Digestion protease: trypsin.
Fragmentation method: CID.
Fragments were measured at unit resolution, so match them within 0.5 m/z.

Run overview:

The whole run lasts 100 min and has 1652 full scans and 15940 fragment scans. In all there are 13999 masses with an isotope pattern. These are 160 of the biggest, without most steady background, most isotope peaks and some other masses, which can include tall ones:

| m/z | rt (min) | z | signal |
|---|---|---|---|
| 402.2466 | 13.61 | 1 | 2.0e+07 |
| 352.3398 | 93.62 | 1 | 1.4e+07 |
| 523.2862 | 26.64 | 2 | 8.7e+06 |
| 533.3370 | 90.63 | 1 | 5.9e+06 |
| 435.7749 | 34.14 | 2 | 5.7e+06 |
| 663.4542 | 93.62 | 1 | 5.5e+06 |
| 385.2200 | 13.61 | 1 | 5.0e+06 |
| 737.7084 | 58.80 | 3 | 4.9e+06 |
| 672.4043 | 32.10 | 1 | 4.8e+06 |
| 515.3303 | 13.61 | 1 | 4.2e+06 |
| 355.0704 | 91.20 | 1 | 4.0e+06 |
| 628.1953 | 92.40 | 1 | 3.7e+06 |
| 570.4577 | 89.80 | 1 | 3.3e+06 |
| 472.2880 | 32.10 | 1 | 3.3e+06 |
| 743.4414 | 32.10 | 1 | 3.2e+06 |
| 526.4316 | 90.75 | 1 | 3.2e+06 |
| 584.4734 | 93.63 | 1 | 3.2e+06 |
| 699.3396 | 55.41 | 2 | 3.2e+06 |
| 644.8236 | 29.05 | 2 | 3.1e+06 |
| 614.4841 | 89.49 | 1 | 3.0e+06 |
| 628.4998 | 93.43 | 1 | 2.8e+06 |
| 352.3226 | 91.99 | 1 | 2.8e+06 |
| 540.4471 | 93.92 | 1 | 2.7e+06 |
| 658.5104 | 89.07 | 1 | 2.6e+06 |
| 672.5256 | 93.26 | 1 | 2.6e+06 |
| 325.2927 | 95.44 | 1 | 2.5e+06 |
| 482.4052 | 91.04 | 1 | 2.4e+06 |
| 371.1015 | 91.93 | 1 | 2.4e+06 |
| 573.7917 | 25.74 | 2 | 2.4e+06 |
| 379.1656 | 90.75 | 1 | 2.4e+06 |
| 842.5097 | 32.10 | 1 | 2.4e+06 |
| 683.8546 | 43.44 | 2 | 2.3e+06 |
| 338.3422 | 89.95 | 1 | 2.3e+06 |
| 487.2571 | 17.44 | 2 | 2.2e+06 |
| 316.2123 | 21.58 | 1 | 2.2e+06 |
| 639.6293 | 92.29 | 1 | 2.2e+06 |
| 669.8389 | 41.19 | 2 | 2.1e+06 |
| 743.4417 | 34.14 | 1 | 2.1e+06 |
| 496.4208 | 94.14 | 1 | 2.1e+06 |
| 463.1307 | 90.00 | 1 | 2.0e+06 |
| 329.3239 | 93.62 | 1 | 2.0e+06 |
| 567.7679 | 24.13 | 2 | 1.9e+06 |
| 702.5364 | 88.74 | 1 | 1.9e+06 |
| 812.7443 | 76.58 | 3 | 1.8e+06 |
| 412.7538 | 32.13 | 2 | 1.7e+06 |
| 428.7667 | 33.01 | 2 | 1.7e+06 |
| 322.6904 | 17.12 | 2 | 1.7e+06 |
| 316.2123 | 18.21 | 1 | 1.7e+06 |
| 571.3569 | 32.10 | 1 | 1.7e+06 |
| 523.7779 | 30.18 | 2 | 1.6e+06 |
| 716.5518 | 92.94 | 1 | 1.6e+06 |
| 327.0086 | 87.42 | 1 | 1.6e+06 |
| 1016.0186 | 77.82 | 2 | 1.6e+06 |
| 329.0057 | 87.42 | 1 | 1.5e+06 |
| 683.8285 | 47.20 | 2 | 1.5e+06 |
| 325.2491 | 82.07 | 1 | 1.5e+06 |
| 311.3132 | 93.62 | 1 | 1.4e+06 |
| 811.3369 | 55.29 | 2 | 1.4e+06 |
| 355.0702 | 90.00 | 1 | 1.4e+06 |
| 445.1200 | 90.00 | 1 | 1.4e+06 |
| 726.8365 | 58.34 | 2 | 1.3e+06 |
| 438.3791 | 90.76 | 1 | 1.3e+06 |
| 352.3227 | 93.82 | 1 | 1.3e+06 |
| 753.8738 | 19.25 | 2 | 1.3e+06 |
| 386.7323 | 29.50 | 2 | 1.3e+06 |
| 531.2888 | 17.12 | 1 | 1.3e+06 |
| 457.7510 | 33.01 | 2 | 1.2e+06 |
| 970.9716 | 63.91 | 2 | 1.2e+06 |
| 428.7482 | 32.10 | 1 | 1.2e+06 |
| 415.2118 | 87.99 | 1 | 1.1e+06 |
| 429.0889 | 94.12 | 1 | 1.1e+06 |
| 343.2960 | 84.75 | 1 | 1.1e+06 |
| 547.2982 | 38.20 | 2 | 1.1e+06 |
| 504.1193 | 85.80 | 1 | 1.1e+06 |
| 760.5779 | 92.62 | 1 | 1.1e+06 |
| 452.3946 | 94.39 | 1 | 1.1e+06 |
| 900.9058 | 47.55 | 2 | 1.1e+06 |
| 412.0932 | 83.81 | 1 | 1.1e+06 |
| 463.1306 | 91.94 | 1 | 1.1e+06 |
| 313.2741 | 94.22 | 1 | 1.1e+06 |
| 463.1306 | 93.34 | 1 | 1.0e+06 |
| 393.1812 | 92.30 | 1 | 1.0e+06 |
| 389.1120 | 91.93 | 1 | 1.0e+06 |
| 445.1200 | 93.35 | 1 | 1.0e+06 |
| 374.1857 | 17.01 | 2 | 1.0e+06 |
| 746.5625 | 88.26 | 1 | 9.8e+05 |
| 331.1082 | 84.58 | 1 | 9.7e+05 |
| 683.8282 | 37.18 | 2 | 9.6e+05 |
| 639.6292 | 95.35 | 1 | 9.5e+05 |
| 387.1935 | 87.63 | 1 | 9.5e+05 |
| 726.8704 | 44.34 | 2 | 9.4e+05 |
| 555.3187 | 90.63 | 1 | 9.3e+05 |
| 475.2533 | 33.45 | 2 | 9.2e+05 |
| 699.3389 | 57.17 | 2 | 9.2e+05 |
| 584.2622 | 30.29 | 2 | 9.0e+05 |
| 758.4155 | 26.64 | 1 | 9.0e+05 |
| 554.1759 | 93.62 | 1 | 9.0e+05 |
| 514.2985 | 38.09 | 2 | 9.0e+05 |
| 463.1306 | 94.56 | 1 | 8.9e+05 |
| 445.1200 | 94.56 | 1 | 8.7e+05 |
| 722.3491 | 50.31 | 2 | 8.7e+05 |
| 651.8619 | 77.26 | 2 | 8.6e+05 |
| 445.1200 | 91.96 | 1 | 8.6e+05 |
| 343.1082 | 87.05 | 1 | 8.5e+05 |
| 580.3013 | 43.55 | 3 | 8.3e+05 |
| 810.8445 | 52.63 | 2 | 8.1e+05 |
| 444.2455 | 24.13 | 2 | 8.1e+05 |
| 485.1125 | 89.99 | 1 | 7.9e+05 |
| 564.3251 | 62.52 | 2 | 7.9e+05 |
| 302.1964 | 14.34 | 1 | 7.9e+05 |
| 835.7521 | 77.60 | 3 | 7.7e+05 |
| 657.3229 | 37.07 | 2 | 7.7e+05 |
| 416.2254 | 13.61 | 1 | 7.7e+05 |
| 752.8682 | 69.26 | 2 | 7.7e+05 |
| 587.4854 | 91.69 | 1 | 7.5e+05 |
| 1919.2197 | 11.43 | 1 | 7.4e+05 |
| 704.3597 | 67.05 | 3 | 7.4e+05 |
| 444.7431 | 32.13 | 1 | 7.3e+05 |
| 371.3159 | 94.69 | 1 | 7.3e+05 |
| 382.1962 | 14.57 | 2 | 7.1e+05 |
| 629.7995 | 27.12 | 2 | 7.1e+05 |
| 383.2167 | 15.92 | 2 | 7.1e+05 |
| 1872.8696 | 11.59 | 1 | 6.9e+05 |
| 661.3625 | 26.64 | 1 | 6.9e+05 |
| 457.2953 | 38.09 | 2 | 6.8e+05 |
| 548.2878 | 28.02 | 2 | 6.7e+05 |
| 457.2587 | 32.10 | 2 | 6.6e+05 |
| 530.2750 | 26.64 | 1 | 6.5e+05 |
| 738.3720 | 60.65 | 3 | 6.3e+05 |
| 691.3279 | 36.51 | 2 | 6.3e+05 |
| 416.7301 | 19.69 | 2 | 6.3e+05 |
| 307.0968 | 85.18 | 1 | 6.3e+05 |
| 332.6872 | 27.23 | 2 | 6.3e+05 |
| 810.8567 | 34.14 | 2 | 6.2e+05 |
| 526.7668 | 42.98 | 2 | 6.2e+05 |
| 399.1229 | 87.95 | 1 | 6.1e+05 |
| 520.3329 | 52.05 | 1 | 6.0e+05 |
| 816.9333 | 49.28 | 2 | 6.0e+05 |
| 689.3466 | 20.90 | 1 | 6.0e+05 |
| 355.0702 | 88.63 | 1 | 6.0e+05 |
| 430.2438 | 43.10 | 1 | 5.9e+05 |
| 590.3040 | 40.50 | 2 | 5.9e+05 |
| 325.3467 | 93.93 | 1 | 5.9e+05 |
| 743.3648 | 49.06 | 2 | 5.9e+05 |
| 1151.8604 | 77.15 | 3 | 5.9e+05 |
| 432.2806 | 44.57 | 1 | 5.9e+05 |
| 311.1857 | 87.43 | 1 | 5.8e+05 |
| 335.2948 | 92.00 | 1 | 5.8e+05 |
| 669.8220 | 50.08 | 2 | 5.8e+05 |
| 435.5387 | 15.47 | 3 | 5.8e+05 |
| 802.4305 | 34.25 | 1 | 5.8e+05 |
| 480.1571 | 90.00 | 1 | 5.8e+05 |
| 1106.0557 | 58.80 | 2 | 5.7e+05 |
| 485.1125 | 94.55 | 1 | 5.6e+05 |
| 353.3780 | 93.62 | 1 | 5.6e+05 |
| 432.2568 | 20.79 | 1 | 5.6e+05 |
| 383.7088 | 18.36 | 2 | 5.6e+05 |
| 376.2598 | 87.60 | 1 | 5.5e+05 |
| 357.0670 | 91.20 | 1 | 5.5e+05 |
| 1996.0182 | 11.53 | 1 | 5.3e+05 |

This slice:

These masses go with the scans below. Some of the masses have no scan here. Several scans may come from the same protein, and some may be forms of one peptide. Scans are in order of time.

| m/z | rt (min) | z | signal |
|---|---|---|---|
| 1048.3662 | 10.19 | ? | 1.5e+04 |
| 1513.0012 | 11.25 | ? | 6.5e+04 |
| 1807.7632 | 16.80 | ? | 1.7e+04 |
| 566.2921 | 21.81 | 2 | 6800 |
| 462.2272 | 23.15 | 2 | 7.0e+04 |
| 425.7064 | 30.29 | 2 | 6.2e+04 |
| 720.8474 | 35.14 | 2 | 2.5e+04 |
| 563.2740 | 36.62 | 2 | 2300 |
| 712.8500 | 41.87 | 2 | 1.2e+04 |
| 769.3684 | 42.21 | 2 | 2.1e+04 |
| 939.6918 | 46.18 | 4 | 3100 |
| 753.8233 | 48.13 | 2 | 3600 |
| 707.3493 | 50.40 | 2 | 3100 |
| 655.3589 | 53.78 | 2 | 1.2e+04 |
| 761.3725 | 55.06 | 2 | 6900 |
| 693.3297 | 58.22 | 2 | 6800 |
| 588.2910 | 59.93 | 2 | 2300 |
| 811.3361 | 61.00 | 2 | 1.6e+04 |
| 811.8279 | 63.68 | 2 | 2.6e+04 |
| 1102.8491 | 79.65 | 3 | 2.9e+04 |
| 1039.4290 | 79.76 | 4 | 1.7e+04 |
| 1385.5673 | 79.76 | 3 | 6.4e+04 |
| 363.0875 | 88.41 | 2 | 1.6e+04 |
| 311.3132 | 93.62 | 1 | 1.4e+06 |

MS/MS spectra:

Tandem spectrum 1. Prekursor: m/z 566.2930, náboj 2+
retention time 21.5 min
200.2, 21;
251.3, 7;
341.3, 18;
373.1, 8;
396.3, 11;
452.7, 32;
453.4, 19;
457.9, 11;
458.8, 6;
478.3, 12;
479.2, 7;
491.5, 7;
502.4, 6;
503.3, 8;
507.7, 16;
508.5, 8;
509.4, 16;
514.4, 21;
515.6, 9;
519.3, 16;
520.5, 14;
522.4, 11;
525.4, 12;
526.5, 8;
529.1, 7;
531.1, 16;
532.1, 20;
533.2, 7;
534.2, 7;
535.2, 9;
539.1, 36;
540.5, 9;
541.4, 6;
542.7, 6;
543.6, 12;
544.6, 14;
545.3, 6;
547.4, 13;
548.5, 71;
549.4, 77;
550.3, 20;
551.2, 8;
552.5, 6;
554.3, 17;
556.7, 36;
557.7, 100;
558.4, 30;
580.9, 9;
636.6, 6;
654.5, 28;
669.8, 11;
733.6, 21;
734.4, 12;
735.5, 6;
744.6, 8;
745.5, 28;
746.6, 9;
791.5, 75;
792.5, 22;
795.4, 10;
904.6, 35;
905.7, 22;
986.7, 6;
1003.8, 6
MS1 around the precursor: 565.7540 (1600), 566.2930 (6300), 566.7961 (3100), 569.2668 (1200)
First choice: NLIHEQYSK (prob. 0.99)
Source protein: ABC-type glycerol-3-phosphate transport system, substrate-binding protein (SAMN02745229_03866, A0A1M6F844, Butyrivibrio fibrisolvens)
Peak labels: y4 = 525.4, y5 = 654.5, y6 = 791.5, y6++ = 396.3, y7 = 904.6, y7++ = 452.7, y8++ = 509.4, b3 = 341.3, b4 = 478.3, y5-H2O = 636.6, a2 = 200.2, prec-H2O++ = 557.7, y6 isotope = 792.5, y7 isotope = 905.7

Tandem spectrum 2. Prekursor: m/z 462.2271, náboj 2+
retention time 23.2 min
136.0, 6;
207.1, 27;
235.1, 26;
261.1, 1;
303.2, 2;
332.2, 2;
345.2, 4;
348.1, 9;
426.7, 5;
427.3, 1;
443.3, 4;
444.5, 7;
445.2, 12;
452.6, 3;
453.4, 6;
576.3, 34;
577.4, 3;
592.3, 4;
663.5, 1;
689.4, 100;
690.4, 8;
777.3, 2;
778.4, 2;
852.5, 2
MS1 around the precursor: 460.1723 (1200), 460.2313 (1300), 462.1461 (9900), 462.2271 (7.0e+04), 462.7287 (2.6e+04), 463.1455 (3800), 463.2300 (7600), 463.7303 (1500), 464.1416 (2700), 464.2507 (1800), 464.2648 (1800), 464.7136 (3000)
First choice: AYIDEANK (prob. 0.99)
Source protein: ABC-type glycerol-3-phosphate transport system, substrate-binding protein (SAMN02745229_03866, A0A1M6F844, Butyrivibrio fibrisolvens)
Peak labels: y2 = 261.1, y3 = 332.2, y5 = 576.3, y6 = 689.4, y6++ = 345.2, y7 = 852.5, y7++ = 426.7, b2 = 235.1, b3 = 348.1, b5 = 592.3, b7 = 777.3, y4-H2O = 443.3, b4-H2O = 445.2, a2 = 207.1, prec-H2O++ = 453.4, imm. Y = 136.0, y5 isotope = 577.4, y6 isotope = 690.4

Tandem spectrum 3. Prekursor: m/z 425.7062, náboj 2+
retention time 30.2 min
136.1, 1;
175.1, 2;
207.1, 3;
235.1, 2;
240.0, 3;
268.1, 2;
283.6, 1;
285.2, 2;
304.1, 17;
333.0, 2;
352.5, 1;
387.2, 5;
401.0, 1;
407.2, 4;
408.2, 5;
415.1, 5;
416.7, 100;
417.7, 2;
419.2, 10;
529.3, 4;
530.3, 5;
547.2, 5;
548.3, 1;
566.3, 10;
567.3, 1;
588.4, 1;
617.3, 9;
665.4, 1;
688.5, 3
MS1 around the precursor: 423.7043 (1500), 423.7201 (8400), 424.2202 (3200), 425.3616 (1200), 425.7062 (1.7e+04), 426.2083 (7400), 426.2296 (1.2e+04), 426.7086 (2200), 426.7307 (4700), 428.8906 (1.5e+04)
First choice: QGVFDER (prob. 0.99)
Source protein: ABC-type glycerol-3-phosphate transport system, substrate-binding protein (SAMN02745229_03866, A0A1M6F844, Butyrivibrio fibrisolvens)
Peak labels: y1 = 175.1, y2 = 304.1, y3 = 419.2, y4 = 566.3, b3 = 285.2, b5 = 547.2, b3-NH3 = 268.1, b4-NH3 = 415.1, b5-H2O = 529.3, b5-NH3 = 530.3, prec-H2O++ = 416.7, y4 isotope = 567.3

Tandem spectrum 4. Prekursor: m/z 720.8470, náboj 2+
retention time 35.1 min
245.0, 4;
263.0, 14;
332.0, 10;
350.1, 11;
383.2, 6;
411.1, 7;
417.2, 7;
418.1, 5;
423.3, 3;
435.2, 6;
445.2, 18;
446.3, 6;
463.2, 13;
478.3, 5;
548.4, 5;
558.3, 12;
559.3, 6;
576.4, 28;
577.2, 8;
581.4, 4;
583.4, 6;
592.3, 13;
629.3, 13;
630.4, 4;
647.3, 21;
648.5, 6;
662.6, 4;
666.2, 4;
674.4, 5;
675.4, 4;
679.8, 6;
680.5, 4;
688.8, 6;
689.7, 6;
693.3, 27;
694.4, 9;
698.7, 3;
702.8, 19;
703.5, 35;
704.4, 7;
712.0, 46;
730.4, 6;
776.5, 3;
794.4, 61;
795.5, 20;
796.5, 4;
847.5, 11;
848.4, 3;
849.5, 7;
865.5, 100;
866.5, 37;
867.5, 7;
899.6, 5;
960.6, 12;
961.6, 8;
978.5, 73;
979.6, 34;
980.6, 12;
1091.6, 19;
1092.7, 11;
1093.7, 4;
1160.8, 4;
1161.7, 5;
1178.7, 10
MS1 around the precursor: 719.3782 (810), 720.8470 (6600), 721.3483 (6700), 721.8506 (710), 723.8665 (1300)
First choice: M(ox)DSILATTNTETK (prob. 0.99)
Source protein: TraX protein (SAMN02745229_00449, A0A1M5SZR5, Butyrivibrio fibrisolvens)
Peak labels: y4 = 478.3, y5 = 592.3, y6 = 693.3, y7 = 794.4, y8 = 865.5, y9 = 978.5, y10 = 1091.6, y11 = 1178.7, b2 = 263.0, b3 = 350.1, b4 = 463.2, b5 = 576.4, b6 = 647.3, b8 = 849.5, y7-H2O = 776.5, y8-H2O = 847.5, y9-H2O = 960.6, y11-NH3 = 1161.7, b2-H2O = 245.0, b3-H2O = 332.0, b4-H2O = 445.2, b5-H2O = 558.3, b6-H2O = 629.3, b7-H2O = 730.4, a4 = 435.2, a5 = 548.4, prec-H2O++ = 712.0, b4-H2O isotope = 446.3, b5 isotope = 577.2, b6-H2O isotope = 630.4, b6 isotope = 648.5, y6 isotope = 694.4, y7 isotope = 795.5, y8 isotope = 866.5, y9 isotope = 979.6, y10 isotope = 1092.7

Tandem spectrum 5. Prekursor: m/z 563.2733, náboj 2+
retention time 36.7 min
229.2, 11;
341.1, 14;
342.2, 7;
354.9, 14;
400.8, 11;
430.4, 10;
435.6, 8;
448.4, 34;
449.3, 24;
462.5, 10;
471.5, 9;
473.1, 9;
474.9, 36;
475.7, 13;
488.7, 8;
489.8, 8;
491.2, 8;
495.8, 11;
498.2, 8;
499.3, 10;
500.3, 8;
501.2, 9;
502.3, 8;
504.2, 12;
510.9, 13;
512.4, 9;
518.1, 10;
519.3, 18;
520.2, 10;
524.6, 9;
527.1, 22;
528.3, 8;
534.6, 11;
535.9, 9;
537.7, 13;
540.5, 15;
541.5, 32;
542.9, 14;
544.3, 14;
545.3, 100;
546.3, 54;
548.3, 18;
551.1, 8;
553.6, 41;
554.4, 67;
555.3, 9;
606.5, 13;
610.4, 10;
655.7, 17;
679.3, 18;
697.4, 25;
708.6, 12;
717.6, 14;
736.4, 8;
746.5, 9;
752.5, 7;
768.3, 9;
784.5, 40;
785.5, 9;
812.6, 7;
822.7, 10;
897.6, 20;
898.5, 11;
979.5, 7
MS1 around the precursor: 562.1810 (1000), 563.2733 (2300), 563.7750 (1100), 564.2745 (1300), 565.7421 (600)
First choice: LDISSGYENK (prob. 0.95)
Source protein: HAD-superfamily phosphatase, subfamily IIIC/FkbH-like domain-containing protein (SAMN02745229_01334, A0A1M5XUT7, Butyrivibrio fibrisolvens)
Peak labels: y5 = 610.4, y6 = 697.4, y7 = 784.5, y8 = 897.6, b2 = 229.2, b7 = 736.4, b9 = 979.5, prec-H2O++ = 554.4, y7 isotope = 785.5, y8 isotope = 898.5

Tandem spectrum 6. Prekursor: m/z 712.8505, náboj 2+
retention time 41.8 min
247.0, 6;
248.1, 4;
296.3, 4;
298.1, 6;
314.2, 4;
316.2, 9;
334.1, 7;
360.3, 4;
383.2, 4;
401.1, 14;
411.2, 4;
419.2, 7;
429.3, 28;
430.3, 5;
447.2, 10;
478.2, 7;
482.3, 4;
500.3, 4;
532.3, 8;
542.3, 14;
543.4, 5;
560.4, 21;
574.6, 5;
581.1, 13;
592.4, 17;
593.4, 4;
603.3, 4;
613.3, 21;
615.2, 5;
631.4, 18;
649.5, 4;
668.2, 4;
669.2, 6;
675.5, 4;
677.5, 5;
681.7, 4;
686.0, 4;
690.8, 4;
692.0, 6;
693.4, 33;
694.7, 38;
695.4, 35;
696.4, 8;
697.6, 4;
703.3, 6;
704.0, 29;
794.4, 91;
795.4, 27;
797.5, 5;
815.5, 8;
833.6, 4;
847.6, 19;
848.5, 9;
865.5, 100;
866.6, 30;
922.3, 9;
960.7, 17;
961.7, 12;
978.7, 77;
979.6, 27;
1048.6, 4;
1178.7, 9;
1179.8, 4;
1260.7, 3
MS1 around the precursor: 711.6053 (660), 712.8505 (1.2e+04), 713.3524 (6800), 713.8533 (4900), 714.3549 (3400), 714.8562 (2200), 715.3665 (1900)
Against scan 4, this peptide measures about 15.99 Da lighter. Shared peaks include scan 4's y4, y5, y6, y7, y8, y9 and y11. Moved by the same mass: that scan's b2 to 247.0, b3 to 334.1, b4 to 447.2, b5 to 560.4, b6 to 631.4.
First choice: MDSILATTNTETK (prob. 0.99)
Source protein: TraX protein (SAMN02745229_00449, A0A1M5SZR5, Butyrivibrio fibrisolvens)
Peak labels: y4 = 478.2, y5 = 592.4, y6 = 693.4, y7 = 794.4, y8 = 865.5, y9 = 978.7, y11 = 1178.7, b2 = 247.0, b3 = 334.1, b4 = 447.2, b5 = 560.4, b6 = 631.4, b8 = 833.6, b10 = 1048.6, y3-NH3 = 360.3, y6-H2O = 675.5, b3-H2O = 316.2, b4-H2O = 429.3, b5-H2O = 542.3, b6-H2O = 613.3, b8-H2O = 815.5, b12-H2O = 1260.7, a4 = 419.2, a5 = 532.3, a6 = 603.3, prec-H2O++ = 704.0, b5-H2O isotope = 543.4, y5 isotope = 593.4, y7 isotope = 795.4, y8 isotope = 866.6, y9 isotope = 979.6, y11 isotope = 1179.8

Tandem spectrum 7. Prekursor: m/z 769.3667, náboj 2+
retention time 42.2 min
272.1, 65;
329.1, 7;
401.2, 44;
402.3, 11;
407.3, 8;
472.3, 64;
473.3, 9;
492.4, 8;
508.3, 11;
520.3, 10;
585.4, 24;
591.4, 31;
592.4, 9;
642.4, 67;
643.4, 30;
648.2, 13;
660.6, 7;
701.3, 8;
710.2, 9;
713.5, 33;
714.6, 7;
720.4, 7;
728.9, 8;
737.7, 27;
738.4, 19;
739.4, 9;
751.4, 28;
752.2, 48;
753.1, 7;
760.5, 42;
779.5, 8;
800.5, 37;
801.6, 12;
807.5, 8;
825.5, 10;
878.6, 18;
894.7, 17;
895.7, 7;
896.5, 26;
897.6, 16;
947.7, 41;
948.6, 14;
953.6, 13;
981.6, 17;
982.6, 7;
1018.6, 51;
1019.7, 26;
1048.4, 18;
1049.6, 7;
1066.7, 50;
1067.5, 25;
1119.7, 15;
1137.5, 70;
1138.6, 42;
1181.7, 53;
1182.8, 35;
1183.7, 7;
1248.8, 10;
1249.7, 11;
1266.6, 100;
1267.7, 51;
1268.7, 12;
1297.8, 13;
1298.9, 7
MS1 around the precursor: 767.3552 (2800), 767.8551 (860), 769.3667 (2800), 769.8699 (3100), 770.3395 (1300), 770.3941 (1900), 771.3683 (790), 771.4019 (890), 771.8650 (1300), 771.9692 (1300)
First choice: GDAIYAM(ox)SAGIAEPR (prob. 0.99)
Source protein: ABC-type glycerol-3-phosphate transport system, substrate-binding protein (SAMN02745229_03866, A0A1M6F844, Butyrivibrio fibrisolvens)
Peak labels: y2 = 272.1, y3 = 401.2, y4 = 472.3, y5 = 585.4, y6 = 642.4, y7 = 713.5, y8 = 800.5, y9 = 947.7, y10 = 1018.6, y11 = 1181.7, y12++ = 648.2, b5 = 520.3, b6 = 591.4, b7 = 738.4, b8 = 825.5, b9 = 896.5, b10 = 953.6, b11 = 1066.7, b12 = 1137.5, b13 = 1266.6, b7-H2O = 720.4, b8-H2O = 807.5, b9-H2O = 878.6, a5 = 492.4, prec-H2O++ = 760.5, y3 isotope = 402.3, y4 isotope = 473.3, b6 isotope = 592.4, y6 isotope = 643.4, y7 isotope = 714.6, b7 isotope = 739.4, y8 isotope = 801.6, b9 isotope = 897.6, y9 isotope = 948.6, y10 isotope = 1019.7, b11 isotope = 1067.5, b12 isotope = 1138.6, y11 isotope = 1182.8, b13 isotope = 1267.7

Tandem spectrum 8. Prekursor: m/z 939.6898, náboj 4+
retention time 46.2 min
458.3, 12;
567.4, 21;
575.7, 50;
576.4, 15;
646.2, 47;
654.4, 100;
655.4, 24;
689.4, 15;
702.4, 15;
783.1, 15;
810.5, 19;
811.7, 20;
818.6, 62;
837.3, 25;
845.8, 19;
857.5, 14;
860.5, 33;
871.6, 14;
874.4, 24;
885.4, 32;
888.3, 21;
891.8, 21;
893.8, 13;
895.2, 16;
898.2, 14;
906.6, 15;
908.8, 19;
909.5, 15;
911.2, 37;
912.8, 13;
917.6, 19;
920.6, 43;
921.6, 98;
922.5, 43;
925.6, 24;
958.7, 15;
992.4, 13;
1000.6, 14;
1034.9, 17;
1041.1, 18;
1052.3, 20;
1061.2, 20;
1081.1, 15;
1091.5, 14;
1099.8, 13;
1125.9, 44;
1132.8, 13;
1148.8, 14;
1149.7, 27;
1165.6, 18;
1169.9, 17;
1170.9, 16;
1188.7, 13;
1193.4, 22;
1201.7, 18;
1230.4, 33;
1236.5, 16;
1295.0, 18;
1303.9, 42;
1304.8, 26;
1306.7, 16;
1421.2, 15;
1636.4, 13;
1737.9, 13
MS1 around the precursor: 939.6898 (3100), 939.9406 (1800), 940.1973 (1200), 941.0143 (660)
First choice: AQAPNM(ox)NQGAQYQSPQFQNPQGGFPNQGVPAGNAPK as its M+1 isotope (prob. 0.10); or AQAPNM(ox)N(deam)QGAQYQSPQFQNPQGGFPNQGVPAGNAPK (prob. 0.05); or AQAPN(deam)M(ox)NQGAQYQSPQFQNPQGGFPNQGVPAGNAPK (prob. 0.05); or AQAPNM(ox)NQ(deam)GAQYQSPQFQNPQGGFPNQGVPAGNAPK (prob. 0.05)
Source protein: Zinc-ribbon domain-containing protein (SAMN02745229_00401, A0A1M5SU29, Butyrivibrio fibrisolvens), if the peptide is right
Peak labels, assuming the first: y7 = 654.4, y9 = 810.5, y12 = 1149.7, y12++ = 575.7, y17++ = 818.6, y22++ = 1125.9, b22++ = 1201.7, b23++ = 1230.4, b24++ = 1303.9, y10-H2O = 920.6, y7 isotope = 655.4

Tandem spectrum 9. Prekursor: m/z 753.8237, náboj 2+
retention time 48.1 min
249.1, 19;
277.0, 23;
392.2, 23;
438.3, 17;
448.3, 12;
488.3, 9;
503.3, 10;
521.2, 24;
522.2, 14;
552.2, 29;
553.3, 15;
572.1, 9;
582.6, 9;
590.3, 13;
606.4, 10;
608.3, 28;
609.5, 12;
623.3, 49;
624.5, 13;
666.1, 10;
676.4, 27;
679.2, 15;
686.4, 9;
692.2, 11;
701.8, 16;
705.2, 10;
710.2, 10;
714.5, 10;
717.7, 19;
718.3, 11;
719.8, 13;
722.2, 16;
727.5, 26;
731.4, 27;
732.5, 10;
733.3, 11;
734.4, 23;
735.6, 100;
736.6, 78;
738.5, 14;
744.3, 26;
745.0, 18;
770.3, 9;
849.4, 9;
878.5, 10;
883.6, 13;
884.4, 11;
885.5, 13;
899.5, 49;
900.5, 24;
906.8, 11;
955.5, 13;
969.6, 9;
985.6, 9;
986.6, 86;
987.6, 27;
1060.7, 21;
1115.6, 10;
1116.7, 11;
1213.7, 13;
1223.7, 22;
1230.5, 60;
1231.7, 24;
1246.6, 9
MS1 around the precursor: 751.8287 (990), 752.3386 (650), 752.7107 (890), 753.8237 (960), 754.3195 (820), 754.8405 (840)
First choice: FEDESFEANGFSK (prob. 0.99)
Source protein: DNA-directed RNA polymerase subunit beta (rpoB, A0A1M5ZRY5, Butyrivibrio fibrisolvens)
Peak labels: y4 = 438.3, y5 = 552.2, y6 = 623.3, y8 = 899.5, y9 = 986.6, y10 = 1115.6, y11 = 1230.5, b2 = 277.0, b3 = 392.2, b4 = 521.2, b5 = 608.3, b8 = 955.5, y7-H2O = 734.4, b4-H2O = 503.3, b5-H2O = 590.3, a2 = 249.1, prec-H2O++ = 745.0, b5 isotope = 609.5, y6 isotope = 624.5, y8 isotope = 900.5, y9 isotope = 987.6, y11 isotope = 1231.7

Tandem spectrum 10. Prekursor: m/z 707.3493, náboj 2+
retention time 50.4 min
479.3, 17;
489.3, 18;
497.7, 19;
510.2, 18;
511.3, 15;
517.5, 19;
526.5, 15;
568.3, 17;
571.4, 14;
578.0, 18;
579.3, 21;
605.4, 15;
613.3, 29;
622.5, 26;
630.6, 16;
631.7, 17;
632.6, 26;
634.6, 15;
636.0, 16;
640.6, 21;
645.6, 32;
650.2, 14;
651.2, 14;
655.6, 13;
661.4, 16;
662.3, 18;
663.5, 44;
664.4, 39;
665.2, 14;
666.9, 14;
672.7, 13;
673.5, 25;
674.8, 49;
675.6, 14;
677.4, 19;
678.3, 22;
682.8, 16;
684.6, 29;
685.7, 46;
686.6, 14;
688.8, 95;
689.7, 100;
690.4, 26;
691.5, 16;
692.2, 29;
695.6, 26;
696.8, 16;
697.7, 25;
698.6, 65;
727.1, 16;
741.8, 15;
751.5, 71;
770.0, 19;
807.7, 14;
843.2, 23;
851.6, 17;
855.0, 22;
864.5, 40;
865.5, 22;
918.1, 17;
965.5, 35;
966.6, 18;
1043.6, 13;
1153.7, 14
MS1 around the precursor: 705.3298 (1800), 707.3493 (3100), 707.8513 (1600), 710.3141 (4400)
First choice: GLDYTLSM(ox)EGALK (prob. 0.99)
Source protein: Glutamine--fructose-6-phosphate aminotransferase [isomerizing] (SAMN02745229_01446, A0A1M5YFY5, Butyrivibrio fibrisolvens)
Peak labels: y5 = 517.5, y6 = 664.4, y7 = 751.5, y8 = 864.5, y9 = 965.5, y11++ = 622.5, b6 = 663.5, prec-H2O++ = 698.6, y6 isotope = 665.2, y8 isotope = 865.5, y9 isotope = 966.6

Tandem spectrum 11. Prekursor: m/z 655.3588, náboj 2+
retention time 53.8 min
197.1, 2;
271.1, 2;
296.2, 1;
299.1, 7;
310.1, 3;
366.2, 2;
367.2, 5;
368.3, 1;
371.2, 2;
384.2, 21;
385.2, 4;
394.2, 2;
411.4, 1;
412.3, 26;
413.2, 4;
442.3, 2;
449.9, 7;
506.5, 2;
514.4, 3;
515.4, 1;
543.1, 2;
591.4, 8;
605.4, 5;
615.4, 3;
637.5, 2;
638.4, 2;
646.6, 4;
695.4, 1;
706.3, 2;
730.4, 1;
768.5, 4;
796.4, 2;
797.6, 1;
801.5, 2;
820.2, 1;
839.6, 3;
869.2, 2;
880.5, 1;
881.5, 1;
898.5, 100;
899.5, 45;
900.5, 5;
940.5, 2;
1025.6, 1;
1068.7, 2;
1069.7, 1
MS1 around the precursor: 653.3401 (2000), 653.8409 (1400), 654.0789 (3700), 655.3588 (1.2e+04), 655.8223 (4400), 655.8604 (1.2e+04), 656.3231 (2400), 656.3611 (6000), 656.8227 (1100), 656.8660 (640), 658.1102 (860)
First choice: GALGLPADTPLER (prob. 0.99)
Source protein: Ion-translocating oxidoreductase complex subunit E (rnfE, A0A1M6EHJ5, Butyrivibrio fibrisolvens)
Peak labels: y4 = 514.4, y5 = 615.4, y7 = 801.5, y8 = 898.5, y8++ = 449.9, y9++ = 506.5, y10 = 1068.7, y11++ = 591.4, b4 = 299.1, b5 = 412.3, y8-H2O = 880.5, b5-H2O = 394.2, a5 = 384.2, a9 = 768.5, prec-H2O++ = 646.6, b5 isotope = 413.2, y4 isotope = 515.4, y8 isotope = 899.5, y10 isotope = 1069.7

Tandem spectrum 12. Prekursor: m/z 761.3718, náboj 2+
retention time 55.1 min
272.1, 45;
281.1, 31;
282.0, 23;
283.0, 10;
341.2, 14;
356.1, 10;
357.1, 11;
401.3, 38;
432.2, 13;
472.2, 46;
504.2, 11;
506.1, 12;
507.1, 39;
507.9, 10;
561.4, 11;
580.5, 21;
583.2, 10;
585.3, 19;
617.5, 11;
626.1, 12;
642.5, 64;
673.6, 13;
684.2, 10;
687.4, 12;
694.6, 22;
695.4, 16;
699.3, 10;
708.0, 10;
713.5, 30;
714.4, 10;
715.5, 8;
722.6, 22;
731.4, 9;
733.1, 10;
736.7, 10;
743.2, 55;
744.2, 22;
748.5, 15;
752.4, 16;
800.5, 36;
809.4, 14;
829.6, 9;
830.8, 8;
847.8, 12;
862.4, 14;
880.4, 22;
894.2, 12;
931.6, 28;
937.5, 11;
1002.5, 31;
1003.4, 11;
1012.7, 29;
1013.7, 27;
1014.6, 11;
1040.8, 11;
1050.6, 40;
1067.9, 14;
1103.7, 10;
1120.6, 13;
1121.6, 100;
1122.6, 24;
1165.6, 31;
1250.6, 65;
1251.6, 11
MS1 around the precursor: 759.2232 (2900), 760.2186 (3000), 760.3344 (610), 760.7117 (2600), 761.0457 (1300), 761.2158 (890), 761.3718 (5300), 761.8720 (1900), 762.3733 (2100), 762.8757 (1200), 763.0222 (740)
Against scan 7, the neutral mass is about 15.99 Da lighter. Shared peaks include scan 7's y2, y3, y4, y5, y6, y7 and y8. Shifted by that mass: that scan's b8 to 809.4, b9 to 880.4, b10 to 937.5, b11 to 1050.6, b12 to 1121.6.
First choice: GDAIYAMSAGIAEPR (prob. 0.99)
Source protein: ABC-type glycerol-3-phosphate transport system, substrate-binding protein (SAMN02745229_03866, A0A1M6F844, Butyrivibrio fibrisolvens)
Peak labels: y2 = 272.1, y3 = 401.3, y4 = 472.2, y5 = 585.3, y6 = 642.5, y7 = 713.5, y8 = 800.5, y9 = 931.6, y10 = 1002.5, y11 = 1165.6, y14++ = 733.1, b8 = 809.4, b9 = 880.4, b10 = 937.5, b11 = 1050.6, b12 = 1121.6, b13 = 1250.6, b9-H2O = 862.4, prec-H2O++ = 752.4, y7 isotope = 714.4, y10 isotope = 1003.4, b12 isotope = 1122.6, b13 isotope = 1251.6

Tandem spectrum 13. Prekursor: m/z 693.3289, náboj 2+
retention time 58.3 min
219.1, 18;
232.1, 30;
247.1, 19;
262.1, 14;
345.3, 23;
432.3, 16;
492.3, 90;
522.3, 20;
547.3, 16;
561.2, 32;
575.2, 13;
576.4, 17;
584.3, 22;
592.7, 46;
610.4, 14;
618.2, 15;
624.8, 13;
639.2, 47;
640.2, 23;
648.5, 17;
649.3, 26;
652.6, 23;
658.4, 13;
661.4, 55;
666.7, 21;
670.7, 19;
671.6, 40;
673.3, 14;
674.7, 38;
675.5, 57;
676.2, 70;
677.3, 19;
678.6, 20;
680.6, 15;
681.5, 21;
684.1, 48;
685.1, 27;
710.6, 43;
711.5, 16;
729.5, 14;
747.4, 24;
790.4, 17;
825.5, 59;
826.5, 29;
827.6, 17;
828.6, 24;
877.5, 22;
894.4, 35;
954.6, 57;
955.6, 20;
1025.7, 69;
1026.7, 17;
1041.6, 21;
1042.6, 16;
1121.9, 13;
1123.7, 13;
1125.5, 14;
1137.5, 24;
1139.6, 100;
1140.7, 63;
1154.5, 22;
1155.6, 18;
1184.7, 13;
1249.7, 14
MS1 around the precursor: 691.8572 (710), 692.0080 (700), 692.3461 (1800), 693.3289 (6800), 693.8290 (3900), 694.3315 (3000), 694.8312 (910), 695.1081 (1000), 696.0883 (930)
First choice: M(ox)VNAEDAFFIGR (prob. 0.99)
Source protein: Glutamine--fructose-6-phosphate aminotransferase [isomerizing] (SAMN02745229_01446, A0A1M5YFY5, Butyrivibrio fibrisolvens)
Peak labels: y2 = 232.1, y3 = 345.3, y4 = 492.3, y5 = 639.2, y6 = 710.6, y7 = 825.5, y8 = 954.6, y9 = 1025.7, y10 = 1139.6, b2 = 247.1, b4 = 432.3, b5 = 561.2, b6 = 676.2, b7 = 747.4, b8 = 894.4, b9 = 1041.6, b10 = 1154.5, b6-H2O = 658.4, b7-H2O = 729.5, b8-NH3 = 877.5, b10-NH3 = 1137.5, a2 = 219.1, prec-H2O++ = 684.1, y5 isotope = 640.2, b6 isotope = 677.3, y6 isotope = 711.5, y7 isotope = 826.5, y8 isotope = 955.6, y9 isotope = 1026.7, b9 isotope = 1042.6, y10 isotope = 1140.7, b10 isotope = 1155.6

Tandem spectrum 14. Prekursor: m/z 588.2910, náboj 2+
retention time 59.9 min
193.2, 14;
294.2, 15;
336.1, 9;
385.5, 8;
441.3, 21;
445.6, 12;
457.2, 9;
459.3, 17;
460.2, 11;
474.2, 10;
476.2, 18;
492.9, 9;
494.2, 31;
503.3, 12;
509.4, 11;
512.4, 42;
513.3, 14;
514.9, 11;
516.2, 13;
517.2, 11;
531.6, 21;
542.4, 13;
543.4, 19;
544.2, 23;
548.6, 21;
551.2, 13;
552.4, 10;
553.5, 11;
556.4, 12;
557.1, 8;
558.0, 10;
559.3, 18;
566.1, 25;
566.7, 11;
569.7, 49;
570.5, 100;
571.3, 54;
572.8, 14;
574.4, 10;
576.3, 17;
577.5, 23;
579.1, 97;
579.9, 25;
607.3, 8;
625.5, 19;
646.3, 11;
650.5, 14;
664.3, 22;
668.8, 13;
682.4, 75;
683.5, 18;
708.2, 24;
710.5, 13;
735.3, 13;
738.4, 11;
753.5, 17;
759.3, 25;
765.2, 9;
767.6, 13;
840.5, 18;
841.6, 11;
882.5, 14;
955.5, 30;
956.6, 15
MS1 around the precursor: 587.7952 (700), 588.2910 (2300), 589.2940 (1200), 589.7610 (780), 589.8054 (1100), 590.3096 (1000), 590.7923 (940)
First choice: GYDSAGIAFFK (prob. 0.99)
Source protein: Glutamine--fructose-6-phosphate aminotransferase [isomerizing] (SAMN02745229_01446, A0A1M5YFY5, Butyrivibrio fibrisolvens)
Peak labels: y2 = 294.2, y3 = 441.3, y4 = 512.4, y5 = 625.5, y6 = 682.4, y7 = 753.5, y8 = 840.5, y9 = 955.5, b3 = 336.1, b5 = 494.2, b6 = 551.2, b7 = 664.3, b7-H2O = 646.3, a2 = 193.2, prec-H2O++ = 579.1, y4 isotope = 513.3, y6 isotope = 683.5, y8 isotope = 841.6, y9 isotope = 956.6

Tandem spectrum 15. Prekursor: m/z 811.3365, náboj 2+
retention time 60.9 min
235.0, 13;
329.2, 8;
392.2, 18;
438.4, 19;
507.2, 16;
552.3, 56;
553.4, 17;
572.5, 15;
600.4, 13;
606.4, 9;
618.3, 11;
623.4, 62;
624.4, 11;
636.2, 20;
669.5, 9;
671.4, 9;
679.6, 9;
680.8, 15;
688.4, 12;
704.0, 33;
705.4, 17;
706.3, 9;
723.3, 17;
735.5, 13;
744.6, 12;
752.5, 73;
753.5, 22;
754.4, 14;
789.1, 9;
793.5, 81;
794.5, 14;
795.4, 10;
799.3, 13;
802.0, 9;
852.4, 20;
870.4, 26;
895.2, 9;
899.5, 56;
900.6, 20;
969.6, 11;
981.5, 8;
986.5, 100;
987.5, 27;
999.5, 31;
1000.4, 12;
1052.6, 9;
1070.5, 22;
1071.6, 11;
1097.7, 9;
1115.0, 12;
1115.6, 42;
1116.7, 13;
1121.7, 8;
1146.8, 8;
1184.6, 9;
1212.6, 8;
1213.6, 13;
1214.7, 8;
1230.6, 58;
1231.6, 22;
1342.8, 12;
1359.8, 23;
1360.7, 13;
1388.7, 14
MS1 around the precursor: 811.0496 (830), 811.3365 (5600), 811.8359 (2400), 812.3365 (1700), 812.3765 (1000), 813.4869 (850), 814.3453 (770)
Against scan 9, the neutral mass is about 115.03 Da heavier. Recurring here: that scan's y4, y5, y6, y8, y9, y10 and y11. Shifted by that mass: that scan's b2 to 392.2 (b3 here), b3 to 507.2 (b4 here), b4 to 636.2 (b5 here), b5 to 723.3 (b6 here), b8 to 1070.5 (b9 here).
First choice: N(deam)FEDESFEANGFSK (prob. 0.90)
Source protein: DNA-directed RNA polymerase subunit beta (rpoB, A0A1M5ZRY5, Butyrivibrio fibrisolvens)
Peak labels: y4 = 438.4, y5 = 552.3, y6 = 623.4, y7 = 752.5, y8 = 899.5, y9 = 986.5, y10 = 1115.6, y11 = 1230.6, y12 = 1359.8, b3 = 392.2, b4 = 507.2, b5 = 636.2, b6 = 723.3, b7 = 870.4, b8 = 999.5, b9 = 1070.5, b10 = 1184.6, b12 = 1388.7, y11-H2O = 1212.6, b5-H2O = 618.3, b6-H2O = 705.4, b7-H2O = 852.4, b8-H2O = 981.5, y5 isotope = 553.4, y6 isotope = 624.4, y7 isotope = 753.5, y8 isotope = 900.6, y9 isotope = 987.5, b8 isotope = 1000.4, b9 isotope = 1071.6, y10 isotope = 1116.7, y11 isotope = 1231.6, y12 isotope = 1360.7

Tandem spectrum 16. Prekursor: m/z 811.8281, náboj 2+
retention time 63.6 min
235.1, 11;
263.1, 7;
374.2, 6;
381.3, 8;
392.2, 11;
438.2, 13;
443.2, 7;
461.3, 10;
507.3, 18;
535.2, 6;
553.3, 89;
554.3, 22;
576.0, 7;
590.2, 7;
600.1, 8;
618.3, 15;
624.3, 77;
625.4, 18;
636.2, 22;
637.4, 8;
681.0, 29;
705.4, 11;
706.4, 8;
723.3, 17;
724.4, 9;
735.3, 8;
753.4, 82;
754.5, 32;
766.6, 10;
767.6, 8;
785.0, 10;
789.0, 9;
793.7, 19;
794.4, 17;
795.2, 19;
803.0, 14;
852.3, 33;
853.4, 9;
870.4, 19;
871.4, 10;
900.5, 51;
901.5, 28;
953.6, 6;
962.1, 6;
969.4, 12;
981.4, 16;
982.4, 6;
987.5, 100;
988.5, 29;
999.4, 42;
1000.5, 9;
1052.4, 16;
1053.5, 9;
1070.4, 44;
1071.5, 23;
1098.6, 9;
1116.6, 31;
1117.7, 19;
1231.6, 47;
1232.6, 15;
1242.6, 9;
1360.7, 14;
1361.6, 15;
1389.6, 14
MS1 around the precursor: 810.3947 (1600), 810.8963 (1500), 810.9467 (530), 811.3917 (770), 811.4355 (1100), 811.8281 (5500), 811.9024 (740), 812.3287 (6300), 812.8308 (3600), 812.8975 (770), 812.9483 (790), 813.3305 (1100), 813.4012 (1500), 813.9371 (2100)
Compared with scan 15, the neutral mass is about 0.98 Da heavier. Recurring here: that scan's b3, b4, b5, b6, b7, b8, b9 and y4.
First choice: N(deam)FEDESFEAN(deam)GFSK (prob. 0.99)
Source protein: DNA-directed RNA polymerase subunit beta (rpoB, A0A1M5ZRY5, Butyrivibrio fibrisolvens)
Peak labels: y3 = 381.3, y4 = 438.2, y5 = 553.3, y6 = 624.3, y7 = 753.4, y8 = 900.5, y9 = 987.5, y10 = 1116.6, y11 = 1231.6, y12 = 1360.7, y12++ = 681.0, b2 = 263.1, b3 = 392.2, b4 = 507.3, b5 = 636.2, b6 = 723.3, b7 = 870.4, b8 = 999.4, b9 = 1070.4, b11 = 1242.6, b12 = 1389.6, y5-H2O = 535.2, y9-H2O = 969.4, b3-H2O = 374.2, b5-H2O = 618.3, b6-H2O = 705.4, b7-H2O = 852.3, b8-H2O = 981.4, b9-H2O = 1052.4, a2 = 235.1, a12 = 1361.6, prec-H2O++ = 803.0, y5 isotope = 554.3, y6 isotope = 625.4, b5 isotope = 637.4, b6 isotope = 724.4, y7 isotope = 754.5, b7-H2O isotope = 853.4, b7 isotope = 871.4, y8 isotope = 901.5, y9 isotope = 988.5, b8 isotope = 1000.5, b9 isotope = 1071.5, y10 isotope = 1117.7, y11 isotope = 1232.6

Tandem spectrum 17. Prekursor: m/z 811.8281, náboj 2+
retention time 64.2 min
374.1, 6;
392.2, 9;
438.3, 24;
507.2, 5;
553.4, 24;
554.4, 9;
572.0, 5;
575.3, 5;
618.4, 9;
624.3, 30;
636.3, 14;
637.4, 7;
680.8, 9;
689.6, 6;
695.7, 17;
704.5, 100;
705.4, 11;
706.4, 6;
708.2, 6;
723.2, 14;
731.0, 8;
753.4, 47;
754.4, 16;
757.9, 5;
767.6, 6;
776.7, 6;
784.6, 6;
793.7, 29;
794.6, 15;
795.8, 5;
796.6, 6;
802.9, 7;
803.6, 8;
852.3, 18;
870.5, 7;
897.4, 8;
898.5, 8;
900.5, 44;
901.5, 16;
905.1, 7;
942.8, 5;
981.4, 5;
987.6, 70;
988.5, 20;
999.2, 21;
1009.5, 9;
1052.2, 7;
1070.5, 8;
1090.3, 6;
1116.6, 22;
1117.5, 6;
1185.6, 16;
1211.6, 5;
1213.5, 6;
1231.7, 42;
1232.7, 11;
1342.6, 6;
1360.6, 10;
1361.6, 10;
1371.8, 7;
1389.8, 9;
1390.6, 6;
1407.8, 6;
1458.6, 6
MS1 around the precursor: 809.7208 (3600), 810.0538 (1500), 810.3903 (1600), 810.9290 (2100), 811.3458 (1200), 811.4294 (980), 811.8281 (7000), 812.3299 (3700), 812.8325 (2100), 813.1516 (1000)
Same precursor as scan 16. Recurring here: scan 16's y6, y7, y8, y9, y10, y11, y12 and y12++.
First choice: N(deam)FEDESFEAN(deam)GFSK (prob. 0.99)
Source protein: DNA-directed RNA polymerase subunit beta (rpoB, A0A1M5ZRY5, Butyrivibrio fibrisolvens)
Peak labels: y4 = 438.3, y5 = 553.4, y6 = 624.3, y7 = 753.4, y8 = 900.5, y9 = 987.6, y10 = 1116.6, y11 = 1231.7, y12 = 1360.6, y12++ = 680.8, b3 = 392.2, b4 = 507.2, b5 = 636.3, b6 = 723.2, b7 = 870.5, b8 = 999.2, b9 = 1070.5, b10 = 1185.6, b12 = 1389.8, y11-H2O = 1213.5, y12-H2O = 1342.6, b3-H2O = 374.1, b5-H2O = 618.4, b7-H2O = 852.3, b8-H2O = 981.4, b13-H2O = 1458.6, prec-H2O++ = 802.9, y5 isotope = 554.4, b5 isotope = 637.4, y7 isotope = 754.4, y8 isotope = 901.5, y9 isotope = 988.5, y10 isotope = 1117.5, y11 isotope = 1232.7, y12 isotope = 1361.6, b12 isotope = 1390.6

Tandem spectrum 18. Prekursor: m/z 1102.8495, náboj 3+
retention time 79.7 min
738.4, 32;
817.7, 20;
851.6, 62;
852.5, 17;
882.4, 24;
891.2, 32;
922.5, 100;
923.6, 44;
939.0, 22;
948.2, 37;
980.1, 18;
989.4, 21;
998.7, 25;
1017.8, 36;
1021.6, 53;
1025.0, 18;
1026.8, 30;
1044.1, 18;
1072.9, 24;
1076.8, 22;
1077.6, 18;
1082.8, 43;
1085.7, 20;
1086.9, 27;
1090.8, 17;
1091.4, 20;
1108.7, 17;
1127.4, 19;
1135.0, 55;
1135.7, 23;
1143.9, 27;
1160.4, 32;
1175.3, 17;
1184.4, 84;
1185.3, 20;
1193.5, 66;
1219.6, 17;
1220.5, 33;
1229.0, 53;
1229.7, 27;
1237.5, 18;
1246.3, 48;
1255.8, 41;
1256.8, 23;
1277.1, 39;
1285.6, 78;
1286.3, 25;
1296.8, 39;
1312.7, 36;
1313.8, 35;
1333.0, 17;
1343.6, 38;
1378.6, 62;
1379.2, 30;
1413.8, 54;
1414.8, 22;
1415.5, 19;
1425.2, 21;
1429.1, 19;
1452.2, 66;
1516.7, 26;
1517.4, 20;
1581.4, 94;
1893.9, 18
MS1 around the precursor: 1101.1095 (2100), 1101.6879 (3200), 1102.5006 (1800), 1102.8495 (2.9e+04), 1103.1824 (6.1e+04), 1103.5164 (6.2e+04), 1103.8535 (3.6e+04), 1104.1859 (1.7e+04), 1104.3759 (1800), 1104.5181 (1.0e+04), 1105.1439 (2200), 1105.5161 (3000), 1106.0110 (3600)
First choice: SELEEQTGDDRPFEFITGFSVALDAFEEK (prob. 0.90)
Source protein: peptidylprolyl isomerase (E7101_12460, A0A9D5P492, Xylanibacter ruminicola)
Peak labels: y6 = 738.4, y7 = 851.6, y8 = 922.5, y9 = 1021.6, y10 = 1108.7, y11 = 1255.8, y12 = 1312.7, y13 = 1413.8, y25++ = 1425.2, b9 = 989.4, b14++ = 817.7, b15++ = 891.2, b16 = 1893.9, b18++ = 1026.8, b20++ = 1143.9, b21++ = 1193.5, b22++ = 1229.0, b23++ = 1285.6, b25++ = 1378.6, b22-H2O++ = 1219.6, y7 isotope = 852.5, y8 isotope = 923.6, y11 isotope = 1256.8, y12 isotope = 1313.8, y13 isotope = 1414.8

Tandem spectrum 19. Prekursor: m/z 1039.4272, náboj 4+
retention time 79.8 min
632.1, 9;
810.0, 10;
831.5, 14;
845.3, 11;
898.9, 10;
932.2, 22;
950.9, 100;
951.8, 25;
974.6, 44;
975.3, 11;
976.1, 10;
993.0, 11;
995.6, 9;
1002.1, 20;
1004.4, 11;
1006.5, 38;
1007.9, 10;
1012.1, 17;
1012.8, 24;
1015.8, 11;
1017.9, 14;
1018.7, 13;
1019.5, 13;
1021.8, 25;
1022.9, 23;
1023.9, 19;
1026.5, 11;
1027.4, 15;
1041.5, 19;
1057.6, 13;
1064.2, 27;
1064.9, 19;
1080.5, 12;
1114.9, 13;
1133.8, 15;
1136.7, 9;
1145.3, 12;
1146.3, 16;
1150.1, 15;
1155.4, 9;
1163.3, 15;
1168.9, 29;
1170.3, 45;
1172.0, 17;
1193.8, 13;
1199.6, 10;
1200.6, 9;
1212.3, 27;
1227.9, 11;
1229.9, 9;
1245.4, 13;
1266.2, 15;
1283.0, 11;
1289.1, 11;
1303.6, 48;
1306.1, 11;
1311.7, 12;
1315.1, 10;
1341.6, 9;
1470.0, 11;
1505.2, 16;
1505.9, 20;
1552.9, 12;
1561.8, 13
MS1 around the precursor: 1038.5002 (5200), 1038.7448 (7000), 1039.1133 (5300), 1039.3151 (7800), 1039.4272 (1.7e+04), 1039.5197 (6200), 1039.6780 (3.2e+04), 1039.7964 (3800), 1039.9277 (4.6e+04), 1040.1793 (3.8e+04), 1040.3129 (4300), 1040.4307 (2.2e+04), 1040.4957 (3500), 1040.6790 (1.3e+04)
First choice: QKFDEESGELVADEDEFSDGFDDFDAAIDAQADDGIND (prob. 0.60)
Source protein: DNA-directed RNA polymerase subunit beta (rpoB, A0A1M5ZRY5, Butyrivibrio fibrisolvens), if the peptide is right
Peak labels: b11++ = 632.1, b27++ = 1505.2, b28++ = 1561.8, b22++ or b11-NH3 = 1245.4

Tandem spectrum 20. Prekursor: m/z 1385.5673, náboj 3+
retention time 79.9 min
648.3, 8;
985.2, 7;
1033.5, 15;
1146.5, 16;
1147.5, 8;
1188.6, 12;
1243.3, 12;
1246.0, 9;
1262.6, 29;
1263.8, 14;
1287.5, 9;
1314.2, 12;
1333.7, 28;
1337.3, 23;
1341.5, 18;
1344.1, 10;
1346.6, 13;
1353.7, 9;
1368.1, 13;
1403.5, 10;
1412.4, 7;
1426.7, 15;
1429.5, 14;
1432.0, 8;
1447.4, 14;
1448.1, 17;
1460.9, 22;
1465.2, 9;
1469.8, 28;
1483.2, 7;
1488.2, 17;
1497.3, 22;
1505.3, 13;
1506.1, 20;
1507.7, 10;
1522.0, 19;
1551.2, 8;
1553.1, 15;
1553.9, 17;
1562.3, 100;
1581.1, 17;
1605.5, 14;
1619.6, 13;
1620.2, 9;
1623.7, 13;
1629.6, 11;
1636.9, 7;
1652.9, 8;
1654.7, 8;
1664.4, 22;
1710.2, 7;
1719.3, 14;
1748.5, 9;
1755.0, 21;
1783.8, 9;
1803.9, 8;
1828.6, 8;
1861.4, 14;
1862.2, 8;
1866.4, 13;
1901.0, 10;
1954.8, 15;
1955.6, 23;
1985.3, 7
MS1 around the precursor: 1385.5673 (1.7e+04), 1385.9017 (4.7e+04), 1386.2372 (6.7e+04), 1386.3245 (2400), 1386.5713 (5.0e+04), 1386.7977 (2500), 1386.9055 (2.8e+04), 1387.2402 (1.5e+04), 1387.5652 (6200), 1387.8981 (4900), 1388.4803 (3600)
First choice: QKFDEESGELVADEDEFSDGFDDFDAAIDAQADDGIND (prob. 0.90)
Source protein: DNA-directed RNA polymerase subunit beta (rpoB, A0A1M5ZRY5, Butyrivibrio fibrisolvens)
Peak labels: y10 = 1033.5, y11 = 1146.5, y14 = 1403.5, b11 = 1262.6, b12 = 1333.7, b17++ = 985.2, b22++ = 1246.0, b26++ = 1469.8, b27++ = 1505.3, b29++ = 1619.6, b30++ = 1654.7, y11 isotope = 1147.5, b11 isotope = 1263.8

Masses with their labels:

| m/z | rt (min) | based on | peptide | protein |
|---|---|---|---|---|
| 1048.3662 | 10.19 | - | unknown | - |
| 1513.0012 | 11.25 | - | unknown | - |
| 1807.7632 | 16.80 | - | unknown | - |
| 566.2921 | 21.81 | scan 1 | NLIHEQYSK | ABC-type glycerol-3-phosphate transport system, substrate-binding protein (A0A1M6F844) |
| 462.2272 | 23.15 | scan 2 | AYIDEANK | ABC-type glycerol-3-phosphate transport system, substrate-binding protein (A0A1M6F844) |
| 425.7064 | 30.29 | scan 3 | QGVFDER | ABC-type glycerol-3-phosphate transport system, substrate-binding protein (A0A1M6F844) |
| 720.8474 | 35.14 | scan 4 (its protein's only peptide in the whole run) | M(ox)DSILATTNTETK | TraX protein (A0A1M5SZR5) (rests on one peptide) |
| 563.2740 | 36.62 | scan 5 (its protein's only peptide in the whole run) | LDISSGYENK | HAD-superfamily phosphatase, subfamily IIIC/FkbH-like domain-containing protein (A0A1M5XUT7) (rests on one peptide) |
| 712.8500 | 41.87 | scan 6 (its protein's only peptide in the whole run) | MDSILATTNTETK | TraX protein (A0A1M5SZR5) (rests on one peptide) |
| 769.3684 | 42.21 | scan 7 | GDAIYAM(ox)SAGIAEPR | ABC-type glycerol-3-phosphate transport system, substrate-binding protein (A0A1M6F844) |
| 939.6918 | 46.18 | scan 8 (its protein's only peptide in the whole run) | AQAPNM(ox)NQGAQYQSPQFQNPQGGFPNQGVPAGNAPK as its M+1 isotope (only a guess) | Zinc-ribbon domain-containing protein (A0A1M5SU29), if the peptide is right (rests on one peptide) |
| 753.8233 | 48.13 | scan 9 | FEDESFEANGFSK | rpoB |
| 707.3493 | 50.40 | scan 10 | GLDYTLSM(ox)EGALK | Glutamine--fructose-6-phosphate aminotransferase [isomerizing] (A0A1M5YFY5) |
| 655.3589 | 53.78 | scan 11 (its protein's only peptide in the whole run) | GALGLPADTPLER | rnfE (rests on one peptide) |
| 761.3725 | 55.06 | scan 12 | GDAIYAMSAGIAEPR | ABC-type glycerol-3-phosphate transport system, substrate-binding protein (A0A1M6F844) |
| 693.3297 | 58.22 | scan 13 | M(ox)VNAEDAFFIGR | Glutamine--fructose-6-phosphate aminotransferase [isomerizing] (A0A1M5YFY5) |
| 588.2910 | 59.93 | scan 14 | GYDSAGIAFFK | Glutamine--fructose-6-phosphate aminotransferase [isomerizing] (A0A1M5YFY5) |
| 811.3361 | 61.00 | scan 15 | N(deam)FEDESFEANGFSK | rpoB |
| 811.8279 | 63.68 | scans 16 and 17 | N(deam)FEDESFEAN(deam)GFSK | rpoB |
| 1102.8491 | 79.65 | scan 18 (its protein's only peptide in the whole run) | SELEEQTGDDRPFEFITGFSVALDAFEEK | peptidylprolyl isomerase (A0A9D5P492) (rests on one peptide) |
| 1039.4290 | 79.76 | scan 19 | QKFDEESGELVADEDEFSDGFDDFDAAIDAQADDGIND (uncertain) | rpoB, if the peptide is right |
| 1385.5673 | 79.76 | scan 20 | QKFDEESGELVADEDEFSDGFDDFDAAIDAQADDGIND | rpoB |
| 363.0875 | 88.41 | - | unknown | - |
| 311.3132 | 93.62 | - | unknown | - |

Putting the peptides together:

- Scans 1, 2, 3, 7 and 12: 4 peptides of ABC-type glycerol-3-phosphate transport system, substrate-binding protein (SAMN02745229_03866, A0A1M6F844, Butyrivibrio fibrisolvens). These scans cover residues 184-207, 422-428 and 483-490 of its 490 residues.
- Scans 9, 15, 16, 17 and 20: 3 peptides of DNA-directed RNA polymerase subunit beta (rpoB, A0A1M5ZRY5, Butyrivibrio fibrisolvens). These scans cover residues 1238-1289 of its 1289 residues. Scan 19 may belong here too.
- Scans 10, 13 and 14: 3 peptides of Glutamine--fructose-6-phosphate aminotransferase [isomerizing] (SAMN02745229_01446, A0A1M5YFY5, Butyrivibrio fibrisolvens). These scans cover residues 28-38 and 459-483 of its 606 residues.